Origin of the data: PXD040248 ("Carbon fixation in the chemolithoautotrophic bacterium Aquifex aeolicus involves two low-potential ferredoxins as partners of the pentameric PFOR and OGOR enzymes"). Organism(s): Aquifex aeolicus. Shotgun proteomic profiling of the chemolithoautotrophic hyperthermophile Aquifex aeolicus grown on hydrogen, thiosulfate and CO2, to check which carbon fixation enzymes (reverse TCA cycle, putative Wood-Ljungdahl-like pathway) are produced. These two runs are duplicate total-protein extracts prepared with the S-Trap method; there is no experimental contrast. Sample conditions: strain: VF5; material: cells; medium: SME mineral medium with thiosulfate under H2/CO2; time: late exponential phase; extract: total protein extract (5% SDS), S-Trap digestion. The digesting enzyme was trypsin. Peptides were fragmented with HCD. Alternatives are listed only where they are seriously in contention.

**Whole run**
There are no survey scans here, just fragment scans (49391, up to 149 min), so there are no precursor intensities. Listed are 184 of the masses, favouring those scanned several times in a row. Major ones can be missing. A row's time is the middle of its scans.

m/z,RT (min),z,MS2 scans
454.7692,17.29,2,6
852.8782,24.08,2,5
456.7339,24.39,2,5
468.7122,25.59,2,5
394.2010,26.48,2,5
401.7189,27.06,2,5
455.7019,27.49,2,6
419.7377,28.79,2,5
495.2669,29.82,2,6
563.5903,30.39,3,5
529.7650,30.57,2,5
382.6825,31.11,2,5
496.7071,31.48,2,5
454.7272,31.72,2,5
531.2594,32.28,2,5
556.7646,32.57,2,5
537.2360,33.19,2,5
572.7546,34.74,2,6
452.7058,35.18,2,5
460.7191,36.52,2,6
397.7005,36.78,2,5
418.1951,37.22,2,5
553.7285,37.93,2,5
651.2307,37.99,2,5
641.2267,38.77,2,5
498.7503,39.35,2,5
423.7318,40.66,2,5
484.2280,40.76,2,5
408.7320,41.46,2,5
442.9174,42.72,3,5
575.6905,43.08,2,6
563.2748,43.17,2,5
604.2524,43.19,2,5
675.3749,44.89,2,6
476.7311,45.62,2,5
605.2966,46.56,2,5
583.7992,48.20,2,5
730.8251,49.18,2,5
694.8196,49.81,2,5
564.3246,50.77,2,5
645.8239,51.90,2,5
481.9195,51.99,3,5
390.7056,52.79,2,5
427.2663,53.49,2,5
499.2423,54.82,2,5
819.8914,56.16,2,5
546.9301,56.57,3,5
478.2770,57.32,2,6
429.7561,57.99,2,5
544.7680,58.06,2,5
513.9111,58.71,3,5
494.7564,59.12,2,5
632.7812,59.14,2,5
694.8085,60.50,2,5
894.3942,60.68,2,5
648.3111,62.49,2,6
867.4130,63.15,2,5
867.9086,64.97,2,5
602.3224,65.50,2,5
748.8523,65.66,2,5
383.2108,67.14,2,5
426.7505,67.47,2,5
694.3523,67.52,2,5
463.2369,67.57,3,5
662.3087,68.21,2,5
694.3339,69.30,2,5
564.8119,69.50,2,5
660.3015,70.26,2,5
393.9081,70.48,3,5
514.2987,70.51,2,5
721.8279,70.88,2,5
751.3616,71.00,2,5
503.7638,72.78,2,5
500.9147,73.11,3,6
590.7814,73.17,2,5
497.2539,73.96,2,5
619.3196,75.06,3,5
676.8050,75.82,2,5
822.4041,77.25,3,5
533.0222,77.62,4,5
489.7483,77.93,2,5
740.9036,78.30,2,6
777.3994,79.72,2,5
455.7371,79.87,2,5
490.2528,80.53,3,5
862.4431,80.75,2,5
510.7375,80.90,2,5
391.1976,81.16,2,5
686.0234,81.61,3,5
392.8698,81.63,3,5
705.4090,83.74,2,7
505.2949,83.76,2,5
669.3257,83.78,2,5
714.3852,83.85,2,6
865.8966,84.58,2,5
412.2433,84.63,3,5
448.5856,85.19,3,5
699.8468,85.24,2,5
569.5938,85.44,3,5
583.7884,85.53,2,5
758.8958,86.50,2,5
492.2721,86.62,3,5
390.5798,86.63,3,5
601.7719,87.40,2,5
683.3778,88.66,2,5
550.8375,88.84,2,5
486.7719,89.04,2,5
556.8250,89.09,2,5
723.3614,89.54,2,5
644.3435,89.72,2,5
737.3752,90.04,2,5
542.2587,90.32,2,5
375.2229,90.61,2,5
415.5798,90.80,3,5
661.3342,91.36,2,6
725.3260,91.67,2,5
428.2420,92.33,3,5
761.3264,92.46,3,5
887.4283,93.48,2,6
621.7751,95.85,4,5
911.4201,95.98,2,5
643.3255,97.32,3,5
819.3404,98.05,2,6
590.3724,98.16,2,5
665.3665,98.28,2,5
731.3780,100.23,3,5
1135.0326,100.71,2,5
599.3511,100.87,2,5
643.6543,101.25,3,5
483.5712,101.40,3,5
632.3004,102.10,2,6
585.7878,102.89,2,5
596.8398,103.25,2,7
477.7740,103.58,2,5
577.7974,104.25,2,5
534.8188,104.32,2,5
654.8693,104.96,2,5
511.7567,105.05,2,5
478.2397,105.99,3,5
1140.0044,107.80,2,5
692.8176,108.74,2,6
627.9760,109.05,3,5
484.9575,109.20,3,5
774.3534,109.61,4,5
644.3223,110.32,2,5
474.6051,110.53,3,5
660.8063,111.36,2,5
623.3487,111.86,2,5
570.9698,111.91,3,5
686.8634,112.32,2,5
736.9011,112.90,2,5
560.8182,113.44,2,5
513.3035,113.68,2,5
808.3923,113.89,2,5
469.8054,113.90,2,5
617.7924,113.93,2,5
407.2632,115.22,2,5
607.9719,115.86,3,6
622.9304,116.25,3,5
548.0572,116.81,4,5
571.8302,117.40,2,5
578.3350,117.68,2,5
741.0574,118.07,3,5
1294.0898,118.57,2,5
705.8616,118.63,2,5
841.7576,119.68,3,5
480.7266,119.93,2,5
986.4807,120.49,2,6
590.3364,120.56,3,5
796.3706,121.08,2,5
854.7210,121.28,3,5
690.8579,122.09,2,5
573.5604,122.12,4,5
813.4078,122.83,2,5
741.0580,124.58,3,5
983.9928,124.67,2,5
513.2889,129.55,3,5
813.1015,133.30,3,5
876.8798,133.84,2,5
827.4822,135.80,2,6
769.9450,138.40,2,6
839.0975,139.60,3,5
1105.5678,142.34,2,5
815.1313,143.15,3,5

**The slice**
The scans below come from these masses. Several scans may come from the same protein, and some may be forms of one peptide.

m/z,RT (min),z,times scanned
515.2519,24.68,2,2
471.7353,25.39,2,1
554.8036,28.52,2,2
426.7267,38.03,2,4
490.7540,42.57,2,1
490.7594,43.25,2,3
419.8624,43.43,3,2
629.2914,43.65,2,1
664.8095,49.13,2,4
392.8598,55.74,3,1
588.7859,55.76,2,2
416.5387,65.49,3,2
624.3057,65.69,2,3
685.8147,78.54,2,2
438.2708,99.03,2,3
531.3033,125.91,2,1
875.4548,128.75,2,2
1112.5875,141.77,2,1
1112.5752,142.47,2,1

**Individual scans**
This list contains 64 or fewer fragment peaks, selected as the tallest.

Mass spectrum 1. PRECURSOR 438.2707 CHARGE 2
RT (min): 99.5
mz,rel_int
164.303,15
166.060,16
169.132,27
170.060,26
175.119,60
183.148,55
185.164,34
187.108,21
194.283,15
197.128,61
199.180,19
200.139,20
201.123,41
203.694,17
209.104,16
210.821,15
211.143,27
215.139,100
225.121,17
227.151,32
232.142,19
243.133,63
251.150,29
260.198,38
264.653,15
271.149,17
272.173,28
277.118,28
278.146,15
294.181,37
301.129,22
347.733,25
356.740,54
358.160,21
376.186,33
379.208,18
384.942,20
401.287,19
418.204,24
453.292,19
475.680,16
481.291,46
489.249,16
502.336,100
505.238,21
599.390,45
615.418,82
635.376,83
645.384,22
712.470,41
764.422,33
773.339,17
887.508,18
Peak assignments: 502.336 [y4]; 615.418 [y5]; 175.119 [y1]; 356.740 [y6(2+)]; 712.470 [y6]; 347.733 [y6-18(2+)]; 401.287 [y3]
First choice: YPLTLLR
P(correct): 99%
Not ruled out: none found
Source protein: Large ribosomal subunit protein uL10 (rplJ, O67760)

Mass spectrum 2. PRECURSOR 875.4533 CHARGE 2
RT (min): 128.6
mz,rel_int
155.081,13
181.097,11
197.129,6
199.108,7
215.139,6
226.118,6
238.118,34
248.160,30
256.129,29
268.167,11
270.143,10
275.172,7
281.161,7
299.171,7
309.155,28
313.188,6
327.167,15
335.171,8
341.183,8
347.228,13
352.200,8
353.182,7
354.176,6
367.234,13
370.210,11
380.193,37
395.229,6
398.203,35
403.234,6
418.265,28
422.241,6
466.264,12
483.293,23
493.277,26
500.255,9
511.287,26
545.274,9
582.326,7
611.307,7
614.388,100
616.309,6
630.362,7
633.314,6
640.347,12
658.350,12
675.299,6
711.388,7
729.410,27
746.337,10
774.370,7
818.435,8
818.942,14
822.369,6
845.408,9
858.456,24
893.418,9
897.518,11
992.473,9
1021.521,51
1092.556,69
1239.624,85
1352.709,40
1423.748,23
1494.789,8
Peak assignments: 614.388 [y6]; 1239.624 [y11]; 1092.556 [y10]; 1021.521 [y9]; 1352.709 [y12]; 380.193 [b5-18]; 398.203 [b5]; 238.118 [b3-18]; 248.160 [y2]; 256.129 [b3]; 418.265 [y4]; 309.155 [b4-18]; 729.410 [y7]; 511.287 [b6]; 493.277 [b6-18]; 858.456 [y8]; 1423.748 [y13]; 483.293 [a6]; 327.167 [b4]; 367.234 [int PVAV]; 155.081 [b2]; 347.228 [y3]; 658.350 [b7]; 640.347 [b7-18]; 268.167 [int PVA]; 370.210 [a5]; 181.097 [int PT-18]; 270.143 [int PTA]; 341.183 [int PTAA]; 1494.789 [y14]; 711.388 [b8-18]; 299.171 [a4]; 630.362 [a7]; 611.307 [y11-18(2+)]; 199.108 [int PT]; 197.129 [int PV]; 403.234 [int AALF]
First choice: GPTAALFAYEDPVAVTK
P(correct): 99%
Not ruled out: none found
Source protein: Large ribosomal subunit protein uL10 (rplJ, O67760)

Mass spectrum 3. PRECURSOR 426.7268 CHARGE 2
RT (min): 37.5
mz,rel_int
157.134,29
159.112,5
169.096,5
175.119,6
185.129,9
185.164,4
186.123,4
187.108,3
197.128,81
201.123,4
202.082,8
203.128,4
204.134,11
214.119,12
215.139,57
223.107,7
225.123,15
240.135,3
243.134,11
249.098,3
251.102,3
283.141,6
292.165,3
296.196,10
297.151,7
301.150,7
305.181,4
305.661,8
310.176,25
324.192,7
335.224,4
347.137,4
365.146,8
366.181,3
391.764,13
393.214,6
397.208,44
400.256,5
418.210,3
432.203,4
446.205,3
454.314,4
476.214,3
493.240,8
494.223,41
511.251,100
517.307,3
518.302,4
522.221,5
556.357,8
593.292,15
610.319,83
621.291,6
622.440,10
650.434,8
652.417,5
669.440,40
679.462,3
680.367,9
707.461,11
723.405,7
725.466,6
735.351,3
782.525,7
Peak assignments: 511.251 [y4]; 610.319 [y5]; 215.139 [a2]; 397.208 [y3]; 494.223 [y4-17]; 310.176 [y2]; 225.123 [b2-18]; 593.292 [y5-17]; 214.119 [int VN]; 243.134 [b2]; 493.240 [y4-18]; 202.082 [int NS]; 305.661 [y5(2+)]; 365.146 [int NSY]; 301.150 [int VNS]; 223.107 [int SY-28]; 723.405 [y6]; 297.151 [y5-17(2+)]; 324.192 [b3-18]; 283.141 [int VNS-18]; 347.137 [int NSY-18]; 186.123 [int VN-28]; 292.165 [y2-18]; 251.102 [int SY]; 418.210 [precursor-17(2+)]
First choice: ELVNSYK
P(correct): 99%
Not ruled out: none found
Source protein: Large ribosomal subunit protein uL10 (rplJ, O67760)

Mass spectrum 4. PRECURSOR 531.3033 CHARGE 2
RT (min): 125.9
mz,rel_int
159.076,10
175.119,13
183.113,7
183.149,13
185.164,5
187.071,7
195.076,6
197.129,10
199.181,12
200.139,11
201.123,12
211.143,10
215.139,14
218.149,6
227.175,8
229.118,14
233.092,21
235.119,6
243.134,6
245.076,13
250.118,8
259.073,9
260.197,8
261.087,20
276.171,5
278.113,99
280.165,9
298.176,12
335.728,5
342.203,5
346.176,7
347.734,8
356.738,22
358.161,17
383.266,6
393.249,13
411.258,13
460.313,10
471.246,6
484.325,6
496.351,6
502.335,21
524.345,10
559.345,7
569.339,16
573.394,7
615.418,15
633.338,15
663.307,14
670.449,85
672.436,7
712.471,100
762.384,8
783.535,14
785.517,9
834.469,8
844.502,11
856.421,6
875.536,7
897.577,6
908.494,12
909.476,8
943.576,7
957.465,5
Relative to scan 1, this peptide measures about 186.07 Da heavier. Recurring here: scan 1's y1, y4, y5, y6 and y6(2+).
Peak assignments: 712.471 [y6]; 356.738 [y6(2+)]; 502.335 [y4]; 615.418 [y5]; 175.119 [y1]; 159.076 [a2]; 347.734 [y6-18(2+)]; 875.536 [y7]; 187.071 [b2]; 484.325 [y4-18]
First choice: DAYPLTLLR
P(correct): 99%
Not ruled out: none found
Source protein: Large ribosomal subunit protein uL10 (rplJ, O67760)

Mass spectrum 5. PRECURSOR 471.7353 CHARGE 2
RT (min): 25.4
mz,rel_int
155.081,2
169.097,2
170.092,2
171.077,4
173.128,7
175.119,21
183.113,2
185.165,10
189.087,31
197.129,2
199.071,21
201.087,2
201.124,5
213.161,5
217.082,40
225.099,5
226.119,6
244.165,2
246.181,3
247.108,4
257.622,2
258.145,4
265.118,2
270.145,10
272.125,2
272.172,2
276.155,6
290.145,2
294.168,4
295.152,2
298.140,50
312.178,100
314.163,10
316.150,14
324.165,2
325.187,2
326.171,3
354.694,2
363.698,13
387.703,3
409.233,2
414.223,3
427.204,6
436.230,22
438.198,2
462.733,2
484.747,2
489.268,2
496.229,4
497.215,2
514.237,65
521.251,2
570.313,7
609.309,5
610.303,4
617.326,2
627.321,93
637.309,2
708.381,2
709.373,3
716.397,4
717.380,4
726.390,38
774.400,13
Peak assignments: 312.178 [y2]; 627.321 [y5]; 514.237 [y4]; 298.140 [b3-18]; 217.082 [b2]; 726.390 [y6]; 189.087 [a2]; 199.071 [b2-18]; 175.119 [y1]; 316.150 [b3]; 363.698 [y6(2+)]; 314.163 [y5(2+)]; 185.165 [int VL-28]; 173.128 [int TV-28]; 427.204 [y3]; 609.309 [y5-18]; 213.161 [int VL]; 201.124 [int TV]; 496.229 [y4-18]; 294.168 [y2-18]; 414.223 [y7(2+)]; 708.381 [y6-18]; 354.694 [y6-18(2+)]; 257.622 [y4(2+)]; 295.152 [y2-17]; 497.215 [y4-17]; 462.733 [precursor-18(2+)]; 183.113 [int TV-18]
First choice: DTVLSDHR
P(correct): 99%
Not ruled out: none found
Source protein: Large ribosomal subunit protein uL10 (rplJ, O67760)

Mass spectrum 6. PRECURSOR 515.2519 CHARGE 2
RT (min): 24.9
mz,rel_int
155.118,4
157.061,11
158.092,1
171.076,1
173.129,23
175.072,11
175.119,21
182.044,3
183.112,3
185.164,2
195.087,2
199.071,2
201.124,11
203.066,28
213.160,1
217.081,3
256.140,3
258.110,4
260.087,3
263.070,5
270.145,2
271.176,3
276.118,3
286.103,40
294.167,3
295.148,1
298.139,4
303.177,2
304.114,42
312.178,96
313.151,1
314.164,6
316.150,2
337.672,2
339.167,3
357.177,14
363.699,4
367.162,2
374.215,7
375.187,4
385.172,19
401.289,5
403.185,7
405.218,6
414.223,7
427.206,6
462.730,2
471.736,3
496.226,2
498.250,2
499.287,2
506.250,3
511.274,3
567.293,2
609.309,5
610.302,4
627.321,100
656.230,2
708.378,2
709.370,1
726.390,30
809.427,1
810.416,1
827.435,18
Relative to scan 5, the neutral mass is about 87.03 Da heavier. Recurring here: that scan's y1, y2, y3, y5, y5(2+), y6, y6(2+) and y7(2+). Moved by the same mass: that scan's b2 to 304.114 (b3 here), b3 to 403.185 (b4 here).
Peak assignments: 627.321 [y5]; 312.178 [y2]; 304.114 [b3]; 286.103 [b3-18]; 726.390 [y6]; 203.066 [b2]; 173.129 [int TV-28]; 175.119 [y1]; 385.172 [b4-18]; 827.435 [y7]; 201.124 [int TV]; 175.072 [a2]; 414.223 [y7(2+)]; 403.185 [b4]; 314.164 [y5(2+)]; 427.206 [y3]; 405.218 [y7-18(2+)]; 609.309 [y5-18]; 363.699 [y6(2+)]; 375.187 [a4]; 298.139 [int DTV-18]; 183.112 [int TV-18]; 294.167 [y2-18]; 276.118 [a3]; 217.081 [int DT]; 471.736 [y8(2+)]; 506.250 [precursor-18(2+)]; 185.164 [int VL-28]; 496.226 [y4-18]; 462.730 [y8-18(2+)]; 199.071 [int DT-18]; 316.150 [int DTV]; 708.378 [y6-18]; 810.416 [y7-17]; 295.148 [y2-17]; 158.092 [y1-17]; 709.370 [y6-17]; 213.160 [int VL]; 809.427 [y7-18]
First choice: SDTVLSDHR
P(correct): 99%
Not ruled out: none found
Source protein: Large ribosomal subunit protein uL10 (rplJ, O67760)

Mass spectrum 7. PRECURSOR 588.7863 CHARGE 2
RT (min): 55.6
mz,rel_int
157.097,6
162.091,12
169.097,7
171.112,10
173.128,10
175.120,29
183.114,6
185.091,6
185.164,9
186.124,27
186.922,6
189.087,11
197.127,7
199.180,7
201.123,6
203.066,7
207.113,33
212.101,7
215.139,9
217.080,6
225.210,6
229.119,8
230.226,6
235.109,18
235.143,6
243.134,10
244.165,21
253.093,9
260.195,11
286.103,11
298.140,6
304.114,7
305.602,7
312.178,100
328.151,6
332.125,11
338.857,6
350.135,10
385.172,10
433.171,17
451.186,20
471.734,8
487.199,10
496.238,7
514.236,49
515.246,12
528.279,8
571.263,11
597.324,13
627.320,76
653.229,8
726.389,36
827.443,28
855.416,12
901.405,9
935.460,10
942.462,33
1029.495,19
Compared with scan 6, this peptide measures about 147.07 Da heavier. Shared peaks include that scan's y1, y2, y5, y6, y7 and y8(2+). Moved by the same mass: scan 6's b2 to 350.135 (b3 here), b3 to 451.186 (b4 here).
Peak assignments: 312.178 [y2]; 627.320 [y5]; 514.236 [y4]; 726.389 [y6]; 942.462 [y8]; 207.113 [a2]; 175.120 [y1]; 827.443 [y7]; 451.186 [b4]; 1029.495 [y9]; 235.109 [b2]; 433.171 [b4-18]; 515.246 [y9(2+)]; 286.103 [int SDT-18]; 332.125 [b3-18]; 189.087 [int DT-28]; 350.135 [b3]; 173.128 [int TV-28]; 253.093 [int DH]; 471.734 [y8(2+)]; 304.114 [int SDT]; 203.066 [int SD]; 201.123 [int TV]; 217.080 [int DT]; 183.114 [int TV-18]
First choice: FSDTVLSDHR
P(correct): 99%
Not ruled out: none found
Source protein: Large ribosomal subunit protein uL10 (rplJ, O67760)

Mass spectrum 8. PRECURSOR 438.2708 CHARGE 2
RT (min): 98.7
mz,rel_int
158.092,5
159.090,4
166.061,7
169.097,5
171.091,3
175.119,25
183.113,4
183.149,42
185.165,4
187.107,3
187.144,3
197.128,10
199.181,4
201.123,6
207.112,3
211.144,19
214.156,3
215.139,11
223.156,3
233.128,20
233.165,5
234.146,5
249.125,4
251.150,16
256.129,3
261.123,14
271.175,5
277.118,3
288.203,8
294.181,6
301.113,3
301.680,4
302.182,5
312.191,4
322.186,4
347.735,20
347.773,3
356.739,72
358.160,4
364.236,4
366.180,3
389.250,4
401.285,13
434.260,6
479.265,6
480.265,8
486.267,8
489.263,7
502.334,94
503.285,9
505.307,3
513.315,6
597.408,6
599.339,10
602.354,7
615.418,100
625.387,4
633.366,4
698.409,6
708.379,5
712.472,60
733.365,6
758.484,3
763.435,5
The same precursor as scan 1. Shared peaks include that scan's y1, y3, y4, y5, y6 and y6(2+).
Peak assignments: 615.418 [y5]; 502.334 [y4]; 356.739 [y6(2+)]; 712.472 [y6]; 183.149 [int PL-28]; 175.119 [y1]; 233.128 [a2]; 347.735 [y6-18(2+)]; 211.144 [int PL]; 261.123 [b2]; 401.285 [y3]; 215.139 [int LT]; 197.128 [int LT-18]; 288.203 [y2]; 294.181 [int PLT-18]; 597.408 [y5-18]; 158.092 [y1-17]; 271.175 [y2-17]; 312.191 [int PLT]; 187.144 [int LT-28]
First choice: YPLTLLR
P(correct): 99%
Not ruled out: none found
Source protein: Large ribosomal subunit protein uL10 (rplJ, O67760)

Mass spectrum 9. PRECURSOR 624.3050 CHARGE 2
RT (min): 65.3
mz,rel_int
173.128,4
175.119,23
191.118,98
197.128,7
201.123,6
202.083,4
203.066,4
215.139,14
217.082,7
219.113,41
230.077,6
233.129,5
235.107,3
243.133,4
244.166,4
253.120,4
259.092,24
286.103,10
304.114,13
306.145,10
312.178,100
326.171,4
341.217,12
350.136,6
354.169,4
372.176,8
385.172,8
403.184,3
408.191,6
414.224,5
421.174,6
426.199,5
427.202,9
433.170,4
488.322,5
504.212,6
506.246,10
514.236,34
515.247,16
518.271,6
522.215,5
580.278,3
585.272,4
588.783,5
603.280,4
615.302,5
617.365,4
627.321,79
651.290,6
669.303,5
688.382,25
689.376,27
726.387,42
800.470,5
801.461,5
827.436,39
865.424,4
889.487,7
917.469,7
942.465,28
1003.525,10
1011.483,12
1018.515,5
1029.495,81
Against scan 7, the neutral mass is about 71.04 Da heavier. The peaks in common include that scan's y2, y4, y5, y6, y7, y8, y9 and y9(2+). Shifted by that mass: scan 7's b2 to 306.145 (b3 here), b3 to 421.174 (b4 here), b4 to 522.215 (b5 here).
Peak assignments: 312.178 [y2]; 191.118 [a2]; 1029.495 [y9]; 627.321 [y5]; 726.387 [y6]; 219.113 [b2]; 827.436 [y7]; 514.236 [y4]; 942.465 [y8]; 175.119 [y1]; 515.247 [y9(2+)]; 304.114 [int SDT]; 1011.483 [y9-18]; 306.145 [b3]; 286.103 [int SDT-18]; 506.246 [y9-18(2+)]; 427.202 [y3]; 217.082 [int DT]; 421.174 [b4]; 350.136 [int FSD]; 201.123 [int TV]; 504.212 [b5-18]; 615.302 [precursor-18(2+)]; 414.224 [y7(2+)]; 522.215 [b5]; 588.783 [y10(2+)]; 173.128 [int TV-28]; 203.066 [int SD]; 603.280 [b6-18]; 580.278 [y10-17(2+)]; 403.184 [int SDTV]; 235.107 [int FS]
First choice: AFSDTVLSDHR
P(correct): 99%
Not ruled out: none found
Source protein: Large ribosomal subunit protein uL10 (rplJ, O67760)
Probable co-eluting peptide: DNTDNAESIIR [z=2] - 230.077 [b2]; 488.322 [y4]; 617.365 [y5]; 917.469 [y8]; 1018.515 [y9]

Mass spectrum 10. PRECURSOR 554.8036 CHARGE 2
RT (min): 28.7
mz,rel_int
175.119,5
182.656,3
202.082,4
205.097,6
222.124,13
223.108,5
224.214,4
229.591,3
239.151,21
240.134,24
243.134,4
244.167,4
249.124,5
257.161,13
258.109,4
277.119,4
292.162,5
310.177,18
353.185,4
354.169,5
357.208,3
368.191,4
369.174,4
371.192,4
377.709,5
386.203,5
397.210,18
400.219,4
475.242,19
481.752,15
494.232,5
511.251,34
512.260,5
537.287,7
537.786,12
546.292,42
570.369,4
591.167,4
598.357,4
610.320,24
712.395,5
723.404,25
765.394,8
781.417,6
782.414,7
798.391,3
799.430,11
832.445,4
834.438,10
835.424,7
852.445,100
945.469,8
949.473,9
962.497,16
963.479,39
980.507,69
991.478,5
Against scan 3, this peptide measures about 256.15 Da heavier. The peaks in common include scan 3's y2, y3, y4, y5 and y6.
Peak assignments: 852.445 [y7]; 980.507 [y8]; 546.292 [precursor-17(2+)]; 963.479 [y8-17]; 511.251 [y4]; 723.404 [y6]; 240.134 [b2-17]; 610.320 [y5]; 239.151 [b2-18]; 397.210 [y3]; 310.177 [y2]; 962.497 [b8]; 481.752 [b8(2+)]; 257.161 [b2]; 799.430 [b7]; 834.438 [y7-18]; 945.469 [b8-17]; 835.424 [y7-17]; 781.417 [b7-18]; 386.203 [b3]; 712.395 [b6]; 368.191 [b3-18]; 369.174 [b3-17]; 243.134 [int EL]; 400.219 [b7(2+)]; 598.357 [b5]; 371.192 [int QEL]; 353.185 [int QEL-18]; 258.109 [int QE]; 202.082 [int NS]
First choice: KQELVNSYK
P(correct): 99%
Not ruled out: none found
Source protein: Large ribosomal subunit protein uL10 (rplJ, O67760)

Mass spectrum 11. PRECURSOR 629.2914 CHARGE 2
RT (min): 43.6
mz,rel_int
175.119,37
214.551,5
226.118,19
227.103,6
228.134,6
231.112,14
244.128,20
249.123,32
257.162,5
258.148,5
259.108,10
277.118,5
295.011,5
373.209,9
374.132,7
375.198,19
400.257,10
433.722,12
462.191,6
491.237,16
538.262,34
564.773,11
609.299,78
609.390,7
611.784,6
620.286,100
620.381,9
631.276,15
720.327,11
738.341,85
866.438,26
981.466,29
Peak assignments: 620.286 [precursor-18(2+)]; 738.341 [y6]; 609.299 [y5]; 175.119 [y1]; 538.262 [y4]; 249.123 [a2]; 981.466 [y8]; 866.438 [y7]; 244.128 [int DK]; 375.198 [y3]; 491.237 [y8(2+)]; 631.276 [b5-18]; 433.722 [y7(2+)]; 720.327 [b6]; 564.773 [y9(2+)]; 259.108 [b2-18]; 374.132 [b3-18]; 277.118 [b2]
First choice: EFDKEAYAER
P(correct): 99%
Not ruled out: none found
Source protein: Large ribosomal subunit protein uL10 (rplJ, O67760)

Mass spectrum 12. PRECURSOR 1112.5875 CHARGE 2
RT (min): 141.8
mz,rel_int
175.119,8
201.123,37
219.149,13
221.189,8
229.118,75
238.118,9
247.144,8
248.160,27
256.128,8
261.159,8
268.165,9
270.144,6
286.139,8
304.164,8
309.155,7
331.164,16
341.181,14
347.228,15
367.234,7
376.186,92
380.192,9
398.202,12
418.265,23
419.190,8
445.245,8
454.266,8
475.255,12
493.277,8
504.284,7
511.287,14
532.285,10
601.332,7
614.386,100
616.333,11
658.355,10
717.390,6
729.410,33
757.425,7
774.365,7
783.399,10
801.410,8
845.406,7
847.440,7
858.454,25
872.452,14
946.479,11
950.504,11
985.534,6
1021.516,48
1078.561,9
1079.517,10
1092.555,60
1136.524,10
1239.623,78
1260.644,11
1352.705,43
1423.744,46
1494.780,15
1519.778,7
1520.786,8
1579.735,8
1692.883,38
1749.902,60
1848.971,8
Against scan 2, this peptide measures about 474.27 Da heavier. Shared peaks include that scan's y7, y8, y9, y10, y11, y12, y13 and y14. Shifted by that mass: scan 2's b5 to 872.452 (b9 here), b6 to 985.534 (b10 here).
Peak assignments: 614.386 [y6]; 376.186 [b3]; 1239.623 [y11]; 229.118 [b2]; 1749.902 [y17]; 1092.555 [y10]; 1021.516 [y9]; 1423.744 [y13]; 1352.705 [y12]; 1692.883 [y16]; 201.123 [a2]; 729.410 [y7]; 248.160 [y2]; 858.454 [y8]; 418.265 [y4]; 347.228 [y3]; 1494.780 [y14]; 872.452 [b9]; 341.181 [int PTAA]; 219.149 [int FV-28]; 475.255 [b4]; 783.399 [b8-18]; 268.165 [int PVA]; 238.118 [int GPT-18]; 801.410 [b8]; 454.266 [int PTAAL]; 304.164 [int FVG]; 1848.971 [y18]; 247.144 [int FV]; 261.159 [int IF]; 256.128 [int GPT]; 367.234 [int PVAV]; 601.332 [int PTAALF]; 985.534 [b10]; 270.144 [int PTA]
First choice: DIFVGPTAALFAYEDPVAVTK
P(correct): 90%
Not ruled out: none found
Source protein: Large ribosomal subunit protein uL10 (rplJ, O67760)

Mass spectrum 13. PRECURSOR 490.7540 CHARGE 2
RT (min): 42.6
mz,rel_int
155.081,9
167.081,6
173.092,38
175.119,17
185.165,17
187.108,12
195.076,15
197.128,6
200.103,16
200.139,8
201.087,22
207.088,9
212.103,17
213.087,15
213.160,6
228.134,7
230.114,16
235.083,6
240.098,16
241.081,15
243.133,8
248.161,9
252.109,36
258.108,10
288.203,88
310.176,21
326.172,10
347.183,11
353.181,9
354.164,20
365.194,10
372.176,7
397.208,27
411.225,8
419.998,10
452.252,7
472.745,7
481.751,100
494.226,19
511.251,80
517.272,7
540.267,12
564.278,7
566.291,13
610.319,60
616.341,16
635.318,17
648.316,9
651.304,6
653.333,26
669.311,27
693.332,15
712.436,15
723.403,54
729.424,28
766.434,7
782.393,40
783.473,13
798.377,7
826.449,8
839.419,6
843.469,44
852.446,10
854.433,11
Against scan 3, this peptide measures about 128.05 Da heavier. Recurring here: scan 3's y2, y3, y4, y5 and y6.
Peak assignments: 481.751 [precursor-18(2+)]; 511.251 [y4]; 610.319 [y5]; 723.403 [y6]; 397.208 [y3]; 310.176 [y2]; 354.164 [b3-17]; 494.226 [y4-17]; 185.165 [int LV-28]; 240.098 [b2-18]; 230.114 [a2]; 241.081 [b2-17]; 566.291 [b5-18]; 258.108 [b2]; 852.446 [y7]; 353.181 [b3-18]; 243.133 [int EL]; 452.252 [b4-18]; 213.160 [int LV]
First choice: QELVNSYK
P(correct): 99%
Not ruled out: none found
Source protein: Large ribosomal subunit protein uL10 (rplJ, O67760)
Probable co-eluting peptide: AEIEEYTK [z=2] - 201.087 [b2]; 248.161 [y2]; 411.225 [y3]; 540.267 [y4]; 669.311 [y5]; 782.393 [y6]

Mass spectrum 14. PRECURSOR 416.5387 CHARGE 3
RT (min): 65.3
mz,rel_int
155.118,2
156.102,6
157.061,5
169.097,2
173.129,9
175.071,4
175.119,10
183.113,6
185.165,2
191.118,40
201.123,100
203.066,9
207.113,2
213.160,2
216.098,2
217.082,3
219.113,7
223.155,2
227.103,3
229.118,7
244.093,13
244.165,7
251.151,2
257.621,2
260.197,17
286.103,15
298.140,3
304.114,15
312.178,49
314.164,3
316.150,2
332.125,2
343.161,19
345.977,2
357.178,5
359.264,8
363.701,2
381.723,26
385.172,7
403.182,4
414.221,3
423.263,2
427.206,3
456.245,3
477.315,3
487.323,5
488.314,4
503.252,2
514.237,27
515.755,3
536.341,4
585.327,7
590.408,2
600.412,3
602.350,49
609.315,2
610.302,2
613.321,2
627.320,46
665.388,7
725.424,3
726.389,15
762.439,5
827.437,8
The same neutral mass as scan 9, in a different charge state and at about the same time. Recurring here: that scan's y1, y2, y3, y4, y5, y6, y7 and y7(2+).
Peak assignments: 312.178 [y2]; 627.320 [y5]; 191.118 [a2]; 514.237 [y4]; 286.103 [int SDT-18]; 726.389 [y6]; 304.114 [int SDT]; 175.119 [y1]; 827.437 [y7]; 219.113 [b2]; 403.182 [int SDTV]; 414.221 [y7(2+)]; 298.140 [int DTV-18]; 427.206 [y3]; 314.164 [y5(2+)]; 609.315 [y5-18]; 257.621 [y4(2+)]; 316.150 [int DTV]; 363.701 [y6(2+)]
First choice: AFSDTVLSDHR
P(correct): 99%
Not ruled out: none found
Source protein: Large ribosomal subunit protein uL10 (rplJ, O67760)

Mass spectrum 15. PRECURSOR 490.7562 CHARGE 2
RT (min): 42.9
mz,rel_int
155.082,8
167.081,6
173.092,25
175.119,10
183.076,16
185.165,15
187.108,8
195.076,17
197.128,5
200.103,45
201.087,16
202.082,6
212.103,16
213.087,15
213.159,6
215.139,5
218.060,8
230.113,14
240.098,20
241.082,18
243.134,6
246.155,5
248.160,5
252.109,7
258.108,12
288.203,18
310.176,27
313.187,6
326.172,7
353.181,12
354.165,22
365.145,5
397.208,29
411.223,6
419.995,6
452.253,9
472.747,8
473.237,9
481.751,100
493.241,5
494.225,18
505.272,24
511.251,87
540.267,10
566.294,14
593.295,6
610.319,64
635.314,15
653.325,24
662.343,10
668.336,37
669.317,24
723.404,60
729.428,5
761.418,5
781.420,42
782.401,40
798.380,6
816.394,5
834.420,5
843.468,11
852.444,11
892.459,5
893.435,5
The same precursor as scan 13 and at about the same time. Shared peaks include that scan's b2, y2, y3, y4, y5, y6 and y7.
Peak assignments: 481.751 [precursor-18(2+)]; 511.251 [y4]; 610.319 [y5]; 723.404 [y6]; 397.208 [y3]; 310.176 [y2]; 653.325 [b6-18]; 354.165 [b3-17]; 240.098 [b2-18]; 494.225 [y4-17]; 241.082 [b2-17]; 185.165 [int LV-28]; 566.294 [b5-18]; 230.113 [a2]; 258.108 [b2]; 353.181 [b3-18]; 852.444 [y7]; 452.253 [b4-18]; 213.159 [int LV]; 202.082 [int NS]; 593.295 [y5-17]; 243.134 [int EL]; 365.145 [int NSY]; 215.139 [int EL-28]; 816.394 [b7-18]; 493.241 [y4-18]
First choice: QELVNSYK
P(correct): 99%
Not ruled out: none found
Source protein: Large ribosomal subunit protein uL10 (rplJ, O67760)
Probable co-eluting peptide: AQLYGSSVR [z=2] - 175.119 [y1]; 200.103 [b2]; 313.187 [b3]; 505.272 [y5]; 668.336 [y6]; 781.420 [y7]

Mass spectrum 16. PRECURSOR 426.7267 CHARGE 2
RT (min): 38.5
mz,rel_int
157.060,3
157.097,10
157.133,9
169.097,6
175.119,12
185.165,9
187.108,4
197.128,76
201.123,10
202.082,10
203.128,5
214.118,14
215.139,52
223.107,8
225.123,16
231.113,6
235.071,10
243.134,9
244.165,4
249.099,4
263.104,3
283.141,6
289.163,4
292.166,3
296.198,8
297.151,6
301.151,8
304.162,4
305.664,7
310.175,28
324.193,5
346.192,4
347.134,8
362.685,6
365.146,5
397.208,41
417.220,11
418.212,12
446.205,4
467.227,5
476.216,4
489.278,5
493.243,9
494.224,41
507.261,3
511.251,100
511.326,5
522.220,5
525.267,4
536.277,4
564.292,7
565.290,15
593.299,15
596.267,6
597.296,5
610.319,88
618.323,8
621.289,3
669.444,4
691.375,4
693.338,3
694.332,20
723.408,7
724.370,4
The same precursor as scan 3. The peaks in common include scan 3's b2, y2, y3, y4, y5, y5(2+) and y6.
Peak assignments: 511.251 [y4]; 610.319 [y5]; 215.139 [a2]; 494.224 [y4-17]; 397.208 [y3]; 310.175 [y2]; 225.123 [b2-18]; 593.299 [y5-17]; 214.118 [int VN]; 418.212 [precursor-17(2+)]; 202.082 [int NS]; 493.243 [y4-18]; 243.134 [b2]; 347.134 [int NSY-18]; 301.151 [int VNS]; 305.664 [y5(2+)]; 723.408 [y6]; 297.151 [y5-17(2+)]; 283.141 [int VNS-18]; 324.193 [b3-18]; 365.146 [int NSY]; 525.267 [b5-18]; 292.166 [y2-18]
First choice: ELVNSYK
P(correct): 99%
Not ruled out: none found
Source protein: Large ribosomal subunit protein uL10 (rplJ, O67760)

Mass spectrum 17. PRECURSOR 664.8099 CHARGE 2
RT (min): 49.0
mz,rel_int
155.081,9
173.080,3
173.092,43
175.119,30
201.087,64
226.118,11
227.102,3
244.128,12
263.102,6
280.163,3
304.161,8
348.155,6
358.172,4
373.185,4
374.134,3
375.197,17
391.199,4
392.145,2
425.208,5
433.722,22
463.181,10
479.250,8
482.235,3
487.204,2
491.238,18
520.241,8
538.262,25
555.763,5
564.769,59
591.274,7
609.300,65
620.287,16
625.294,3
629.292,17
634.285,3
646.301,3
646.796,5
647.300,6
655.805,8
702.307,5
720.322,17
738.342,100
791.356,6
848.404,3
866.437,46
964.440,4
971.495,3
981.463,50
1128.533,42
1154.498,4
Relative to scan 11, this peptide measures about 71.04 Da heavier. Recurring here: that scan's y4, y5, y6, y7, y7(2+), y8, y8(2+) and y9(2+). Moved by the same mass: scan 11's b2 to 348.155 (b3 here), b6 to 791.356 (b7 here).
Peak assignments: 738.342 [y6]; 609.300 [y5]; 201.087 [b2]; 564.769 [y9(2+)]; 981.463 [y8]; 866.437 [y7]; 173.092 [a2]; 1128.533 [y9]; 175.119 [y1]; 538.262 [y4]; 433.722 [y7(2+)]; 491.238 [y8(2+)]; 629.292 [y10(2+)]; 720.322 [b6]; 375.197 [y3]; 620.287 [y10-18(2+)]; 244.128 [int DK]; 463.181 [b4]; 304.161 [y2]; 520.241 [int EFDK]; 655.805 [precursor-18(2+)]; 591.274 [b5]; 263.102 [int FD]; 791.356 [b7]; 348.155 [b3]; 702.307 [b6-18]; 555.763 [y9-18(2+)]; 425.208 [y7-17(2+)]; 964.440 [y8-17]; 391.199 [int FDK]; 358.172 [y3-17]; 1154.498 [b10]; 482.235 [y8-18(2+)]; 374.134 [int EFD-18]; 392.145 [int EFD]
First choice: AEFDKEAYAER
P(correct): 99%
Not ruled out: none found
Source protein: Large ribosomal subunit protein uL10 (rplJ, O67760)

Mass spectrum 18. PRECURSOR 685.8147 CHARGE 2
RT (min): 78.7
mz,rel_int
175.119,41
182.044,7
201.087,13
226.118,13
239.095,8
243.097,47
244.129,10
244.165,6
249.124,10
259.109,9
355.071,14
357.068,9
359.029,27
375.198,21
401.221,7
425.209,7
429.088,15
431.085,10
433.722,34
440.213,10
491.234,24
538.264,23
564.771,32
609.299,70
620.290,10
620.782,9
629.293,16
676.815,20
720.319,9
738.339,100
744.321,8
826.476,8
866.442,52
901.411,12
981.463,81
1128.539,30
Against scan 17, this peptide measures about 42.01 Da heavier. Shared peaks include that scan's y6, y7, y7(2+), y8, y8(2+), y9, y9(2+) and y10(2+). Shifted by that mass: scan 17's b2 to 243.097.
Peak assignments: 738.339 [y6]; 981.463 [y8]; 609.299 [y5]; 866.442 [y7]; 243.097 [b2]; 175.119 [y1]; 433.722 [y7(2+)]; 564.771 [y9(2+)]; 1128.539 [y9]; 491.234 [y8(2+)]; 538.264 [y4]; 375.198 [y3]; 676.815 [precursor-18(2+)]; 629.293 [y10(2+)]; 201.087 [int EA]; 244.129 [int DK]; 620.290 [y10-18(2+)]; 620.782 [y10-17(2+)]; 720.319 [y6-18]; 744.321 [b6-18]; 425.209 [y7-17(2+)]
First choice: (ac)-AEFDKEAYAER
P(correct): 99%
Not ruled out: none found
Source protein: Large ribosomal subunit protein uL10 (rplJ, O67760)

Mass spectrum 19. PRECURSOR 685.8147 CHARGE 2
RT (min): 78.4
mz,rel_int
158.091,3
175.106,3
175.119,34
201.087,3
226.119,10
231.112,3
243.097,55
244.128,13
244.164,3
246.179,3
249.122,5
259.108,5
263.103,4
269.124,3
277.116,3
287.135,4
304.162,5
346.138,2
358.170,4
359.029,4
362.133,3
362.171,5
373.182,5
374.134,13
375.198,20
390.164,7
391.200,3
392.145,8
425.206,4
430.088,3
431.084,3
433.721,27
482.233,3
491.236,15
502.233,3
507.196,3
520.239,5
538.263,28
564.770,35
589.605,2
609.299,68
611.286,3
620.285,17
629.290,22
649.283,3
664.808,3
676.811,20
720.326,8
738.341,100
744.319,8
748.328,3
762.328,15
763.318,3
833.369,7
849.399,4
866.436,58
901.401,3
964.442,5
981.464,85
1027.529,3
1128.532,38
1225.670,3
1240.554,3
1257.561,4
Same precursor as scan 18 and at about the same time. Recurring here: that scan's y6, y7, y7(2+), y8, y8(2+), y9, y9(2+) and y10(2+).
Peak assignments: 738.341 [y6]; 981.464 [y8]; 609.299 [y5]; 866.436 [y7]; 243.097 [b2]; 1128.532 [y9]; 564.770 [y9(2+)]; 175.119 [y1]; 538.263 [y4]; 433.721 [y7(2+)]; 629.290 [y10(2+)]; 676.811 [precursor-18(2+)]; 375.198 [y3]; 620.285 [y10-18(2+)]; 762.328 [b6]; 491.236 [y8(2+)]; 374.134 [int EFD-18]; 244.128 [int DK]; 392.145 [int EFD]; 744.319 [b6-18]; 720.326 [y6-18]; 833.369 [b7]; 390.164 [b3]; 964.442 [y8-17]; 249.122 [int EF-28]; 520.239 [int EFDK]; 362.171 [a3]; 304.162 [y2]; 259.108 [int EF-18]; 425.206 [y7-17(2+)]; 287.135 [y2-17]; 263.103 [int FD]; 358.170 [y3-17]; 482.233 [y8-18(2+)]; 201.087 [int EA]; 1240.554 [y10-17]; 391.200 [int FDK]; 277.116 [int EF]; 158.091 [y1-17]
First choice: (ac)-AEFDKEAYAER
P(correct): 99%
Not ruled out: none found
Source protein: Large ribosomal subunit protein uL10 (rplJ, O67760)

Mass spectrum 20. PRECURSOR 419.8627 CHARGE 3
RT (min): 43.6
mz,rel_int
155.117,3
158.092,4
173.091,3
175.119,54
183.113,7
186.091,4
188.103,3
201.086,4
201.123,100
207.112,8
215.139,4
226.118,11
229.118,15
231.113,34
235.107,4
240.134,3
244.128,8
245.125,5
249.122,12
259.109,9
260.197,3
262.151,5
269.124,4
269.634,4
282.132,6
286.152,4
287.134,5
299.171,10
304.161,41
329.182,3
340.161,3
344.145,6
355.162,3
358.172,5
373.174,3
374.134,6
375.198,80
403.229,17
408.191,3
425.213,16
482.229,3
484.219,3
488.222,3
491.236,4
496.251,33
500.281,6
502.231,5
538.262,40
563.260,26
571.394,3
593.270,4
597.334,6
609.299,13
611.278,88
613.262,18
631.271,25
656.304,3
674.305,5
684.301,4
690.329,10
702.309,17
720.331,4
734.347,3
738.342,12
Same neutral mass as scan 11, at another charge and at about the same time. Shared peaks include that scan's y1, y3, y4, y5, y6 and y8(2+).
Peak assignments: 375.198 [y3]; 175.119 [y1]; 304.161 [y2]; 538.262 [y4]; 631.271 [b5-18]; 702.309 [b6-18]; 425.213 [y7-17(2+)]; 609.299 [y5]; 738.342 [y6]; 249.122 [a2]; 259.109 [b2-18]; 244.128 [int DK]; 207.112 [int AY-28]; 374.134 [b3-18]; 358.172 [y3-17]; 502.231 [b4-18]; 287.134 [y2-17]; 286.152 [y2-18]; 235.107 [int AY]; 201.086 [int EA]; 158.092 [y1-17]; 269.634 [y4(2+)]; 491.236 [y8(2+)]; 188.103 [y3(2+)]; 173.091 [int EA-28]; 355.162 [int DKE-18]; 373.174 [int DKE]; 482.229 [y8-18(2+)]; 329.182 [int KEA]
First choice: EFDKEAYAER
P(correct): 99%
Not ruled out: none found
Source protein: Large ribosomal subunit protein uL10 (rplJ, O67760)

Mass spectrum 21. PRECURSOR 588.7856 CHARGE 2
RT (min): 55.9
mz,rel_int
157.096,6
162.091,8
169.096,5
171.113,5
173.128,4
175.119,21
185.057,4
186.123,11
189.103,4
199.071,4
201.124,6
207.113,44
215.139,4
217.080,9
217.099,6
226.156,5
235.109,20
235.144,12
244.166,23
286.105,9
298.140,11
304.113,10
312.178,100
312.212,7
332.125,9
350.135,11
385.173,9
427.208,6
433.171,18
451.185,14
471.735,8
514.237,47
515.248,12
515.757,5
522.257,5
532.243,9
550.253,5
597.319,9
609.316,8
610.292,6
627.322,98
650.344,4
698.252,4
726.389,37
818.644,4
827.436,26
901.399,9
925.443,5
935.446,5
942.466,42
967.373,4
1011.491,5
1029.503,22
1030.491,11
Same precursor as scan 7 and at about the same time. Shared peaks include that scan's y4, y5, y6, y7, y8, y8(2+), y9 and y9(2+).
Peak assignments: 312.178 [y2]; 627.322 [y5]; 514.237 [y4]; 207.113 [a2]; 942.466 [y8]; 726.389 [y6]; 827.436 [y7]; 1029.503 [y9]; 175.119 [y1]; 235.109 [b2]; 433.171 [b4-18]; 451.185 [b4]; 515.248 [y9(2+)]; 350.135 [b3]; 304.113 [int SDT]; 286.105 [int SDT-18]; 332.125 [b3-18]; 532.243 [b5-18]; 217.080 [int DT]; 471.735 [y8(2+)]; 609.316 [y5-18]; 201.124 [int TV]; 610.292 [y5-17]; 427.208 [y3]; 217.099 [b2-18]; 550.253 [b5]; 1011.491 [y9-18]; 925.443 [y8-17]; 522.257 [a5]; 199.071 [int DT-18]; 173.128 [int TV-28]
First choice: FSDTVLSDHR
P(correct): 99%
Not ruled out: none found
Source protein: Large ribosomal subunit protein uL10 (rplJ, O67760)

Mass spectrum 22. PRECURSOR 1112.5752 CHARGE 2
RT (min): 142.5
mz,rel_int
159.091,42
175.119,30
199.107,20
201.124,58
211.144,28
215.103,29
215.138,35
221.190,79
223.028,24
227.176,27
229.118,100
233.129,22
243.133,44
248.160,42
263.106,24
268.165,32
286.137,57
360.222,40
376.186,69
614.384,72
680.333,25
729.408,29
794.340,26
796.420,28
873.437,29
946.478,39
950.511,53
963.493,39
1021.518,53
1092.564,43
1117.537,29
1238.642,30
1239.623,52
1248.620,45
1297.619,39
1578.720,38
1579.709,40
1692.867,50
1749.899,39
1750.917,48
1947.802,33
The same precursor as scan 12. Shared peaks include that scan's y2, y6, y7, y9, y10, y11, y16 and y17.
Peak assignments: 229.118 [b2]; 614.384 [y6]; 376.186 [b3]; 201.124 [a2]; 1021.518 [y9]; 1239.623 [y11]; 1692.867 [y16]; 1750.917 [y17 iso1]; 1092.564 [y10]; 248.160 [y2]; 1749.899 [y17]; 268.165 [int PVA]; 729.408 [y7]
First choice: DIFVGPTAALFAYEDPVAVTK
P(correct): 99%
Not ruled out: none found
Source protein: Large ribosomal subunit protein uL10 (rplJ, O67760)

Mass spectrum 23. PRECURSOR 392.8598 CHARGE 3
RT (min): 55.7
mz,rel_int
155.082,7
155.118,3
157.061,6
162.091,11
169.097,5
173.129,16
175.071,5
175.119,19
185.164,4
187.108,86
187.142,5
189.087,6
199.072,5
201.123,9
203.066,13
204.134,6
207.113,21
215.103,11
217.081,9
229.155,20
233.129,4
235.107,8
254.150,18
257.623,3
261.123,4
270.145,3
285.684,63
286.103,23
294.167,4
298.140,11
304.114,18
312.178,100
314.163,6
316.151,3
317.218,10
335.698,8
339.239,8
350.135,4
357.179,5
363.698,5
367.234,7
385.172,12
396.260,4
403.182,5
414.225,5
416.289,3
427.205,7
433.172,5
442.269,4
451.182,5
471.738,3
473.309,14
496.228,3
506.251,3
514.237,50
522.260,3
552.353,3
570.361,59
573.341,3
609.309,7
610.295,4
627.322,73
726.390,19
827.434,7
Same neutral mass as scan 7, at another charge and at about the same time. The peaks in common include scan 7's b4, y1, y2, y4, y5, y6, y7 and y8(2+).
Peak assignments: 312.178 [y2]; 627.322 [y5]; 514.237 [y4]; 286.103 [int SDT-18]; 207.113 [a2]; 726.390 [y6]; 175.119 [y1]; 304.114 [int SDT]; 173.129 [int TV-28]; 203.066 [int SD]; 298.140 [int DTV-18]; 201.123 [int TV]; 217.081 [int DT]; 235.107 [b2]; 827.434 [y7]; 609.309 [y5-18]; 427.205 [y3]; 314.163 [y5(2+)]; 189.087 [int DT-28]; 403.182 [int SDTV]; 199.072 [int DT-18]; 451.182 [b4]; 433.172 [b4-18]; 414.225 [y7(2+)]; 363.698 [y6(2+)]; 175.071 [int SD-28]; 610.295 [y5-17]; 294.167 [y2-18]; 350.135 [b3]; 316.151 [int DTV]; 257.623 [y4(2+)]; 471.738 [y8(2+)]; 506.251 [y9-18(2+)]; 496.228 [y4-18]
First choice: FSDTVLSDHR
P(correct): 99%
Not ruled out: none found
Source protein: Large ribosomal subunit protein uL10 (rplJ, O67760)

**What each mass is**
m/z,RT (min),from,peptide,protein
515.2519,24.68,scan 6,SDTVLSDHR,rplJ
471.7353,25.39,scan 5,DTVLSDHR,rplJ
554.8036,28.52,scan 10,KQELVNSYK,rplJ
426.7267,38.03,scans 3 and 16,ELVNSYK,rplJ
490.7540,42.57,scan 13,QELVNSYK,rplJ
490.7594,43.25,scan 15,QELVNSYK,rplJ
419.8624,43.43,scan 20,EFDKEAYAER,rplJ
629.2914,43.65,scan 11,EFDKEAYAER,rplJ
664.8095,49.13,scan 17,AEFDKEAYAER,rplJ
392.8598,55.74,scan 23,FSDTVLSDHR,rplJ
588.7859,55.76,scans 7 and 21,FSDTVLSDHR,rplJ
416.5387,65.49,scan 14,AFSDTVLSDHR,rplJ
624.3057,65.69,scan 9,AFSDTVLSDHR,rplJ
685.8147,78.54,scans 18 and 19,(ac)-AEFDKEAYAER,rplJ
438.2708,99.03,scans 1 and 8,YPLTLLR,rplJ
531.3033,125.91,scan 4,DAYPLTLLR,rplJ
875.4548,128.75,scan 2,GPTAALFAYEDPVAVTK,rplJ
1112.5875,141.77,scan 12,DIFVGPTAALFAYEDPVAVTK,rplJ
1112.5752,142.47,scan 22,DIFVGPTAALFAYEDPVAVTK,rplJ

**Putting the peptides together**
- Scans 1, 2, 3, 4, 5, 6, 7, 8, 9, 10, 11, 12, 13, 14, 15, 16, 17, 18, 19, 20, 21, 22 and 23: 13 peptides of Large ribosomal subunit protein uL10 (rplJ, O67760). These scans cover residues 2-12, 25-33, 52-60 and 81-112 of its 199 residues.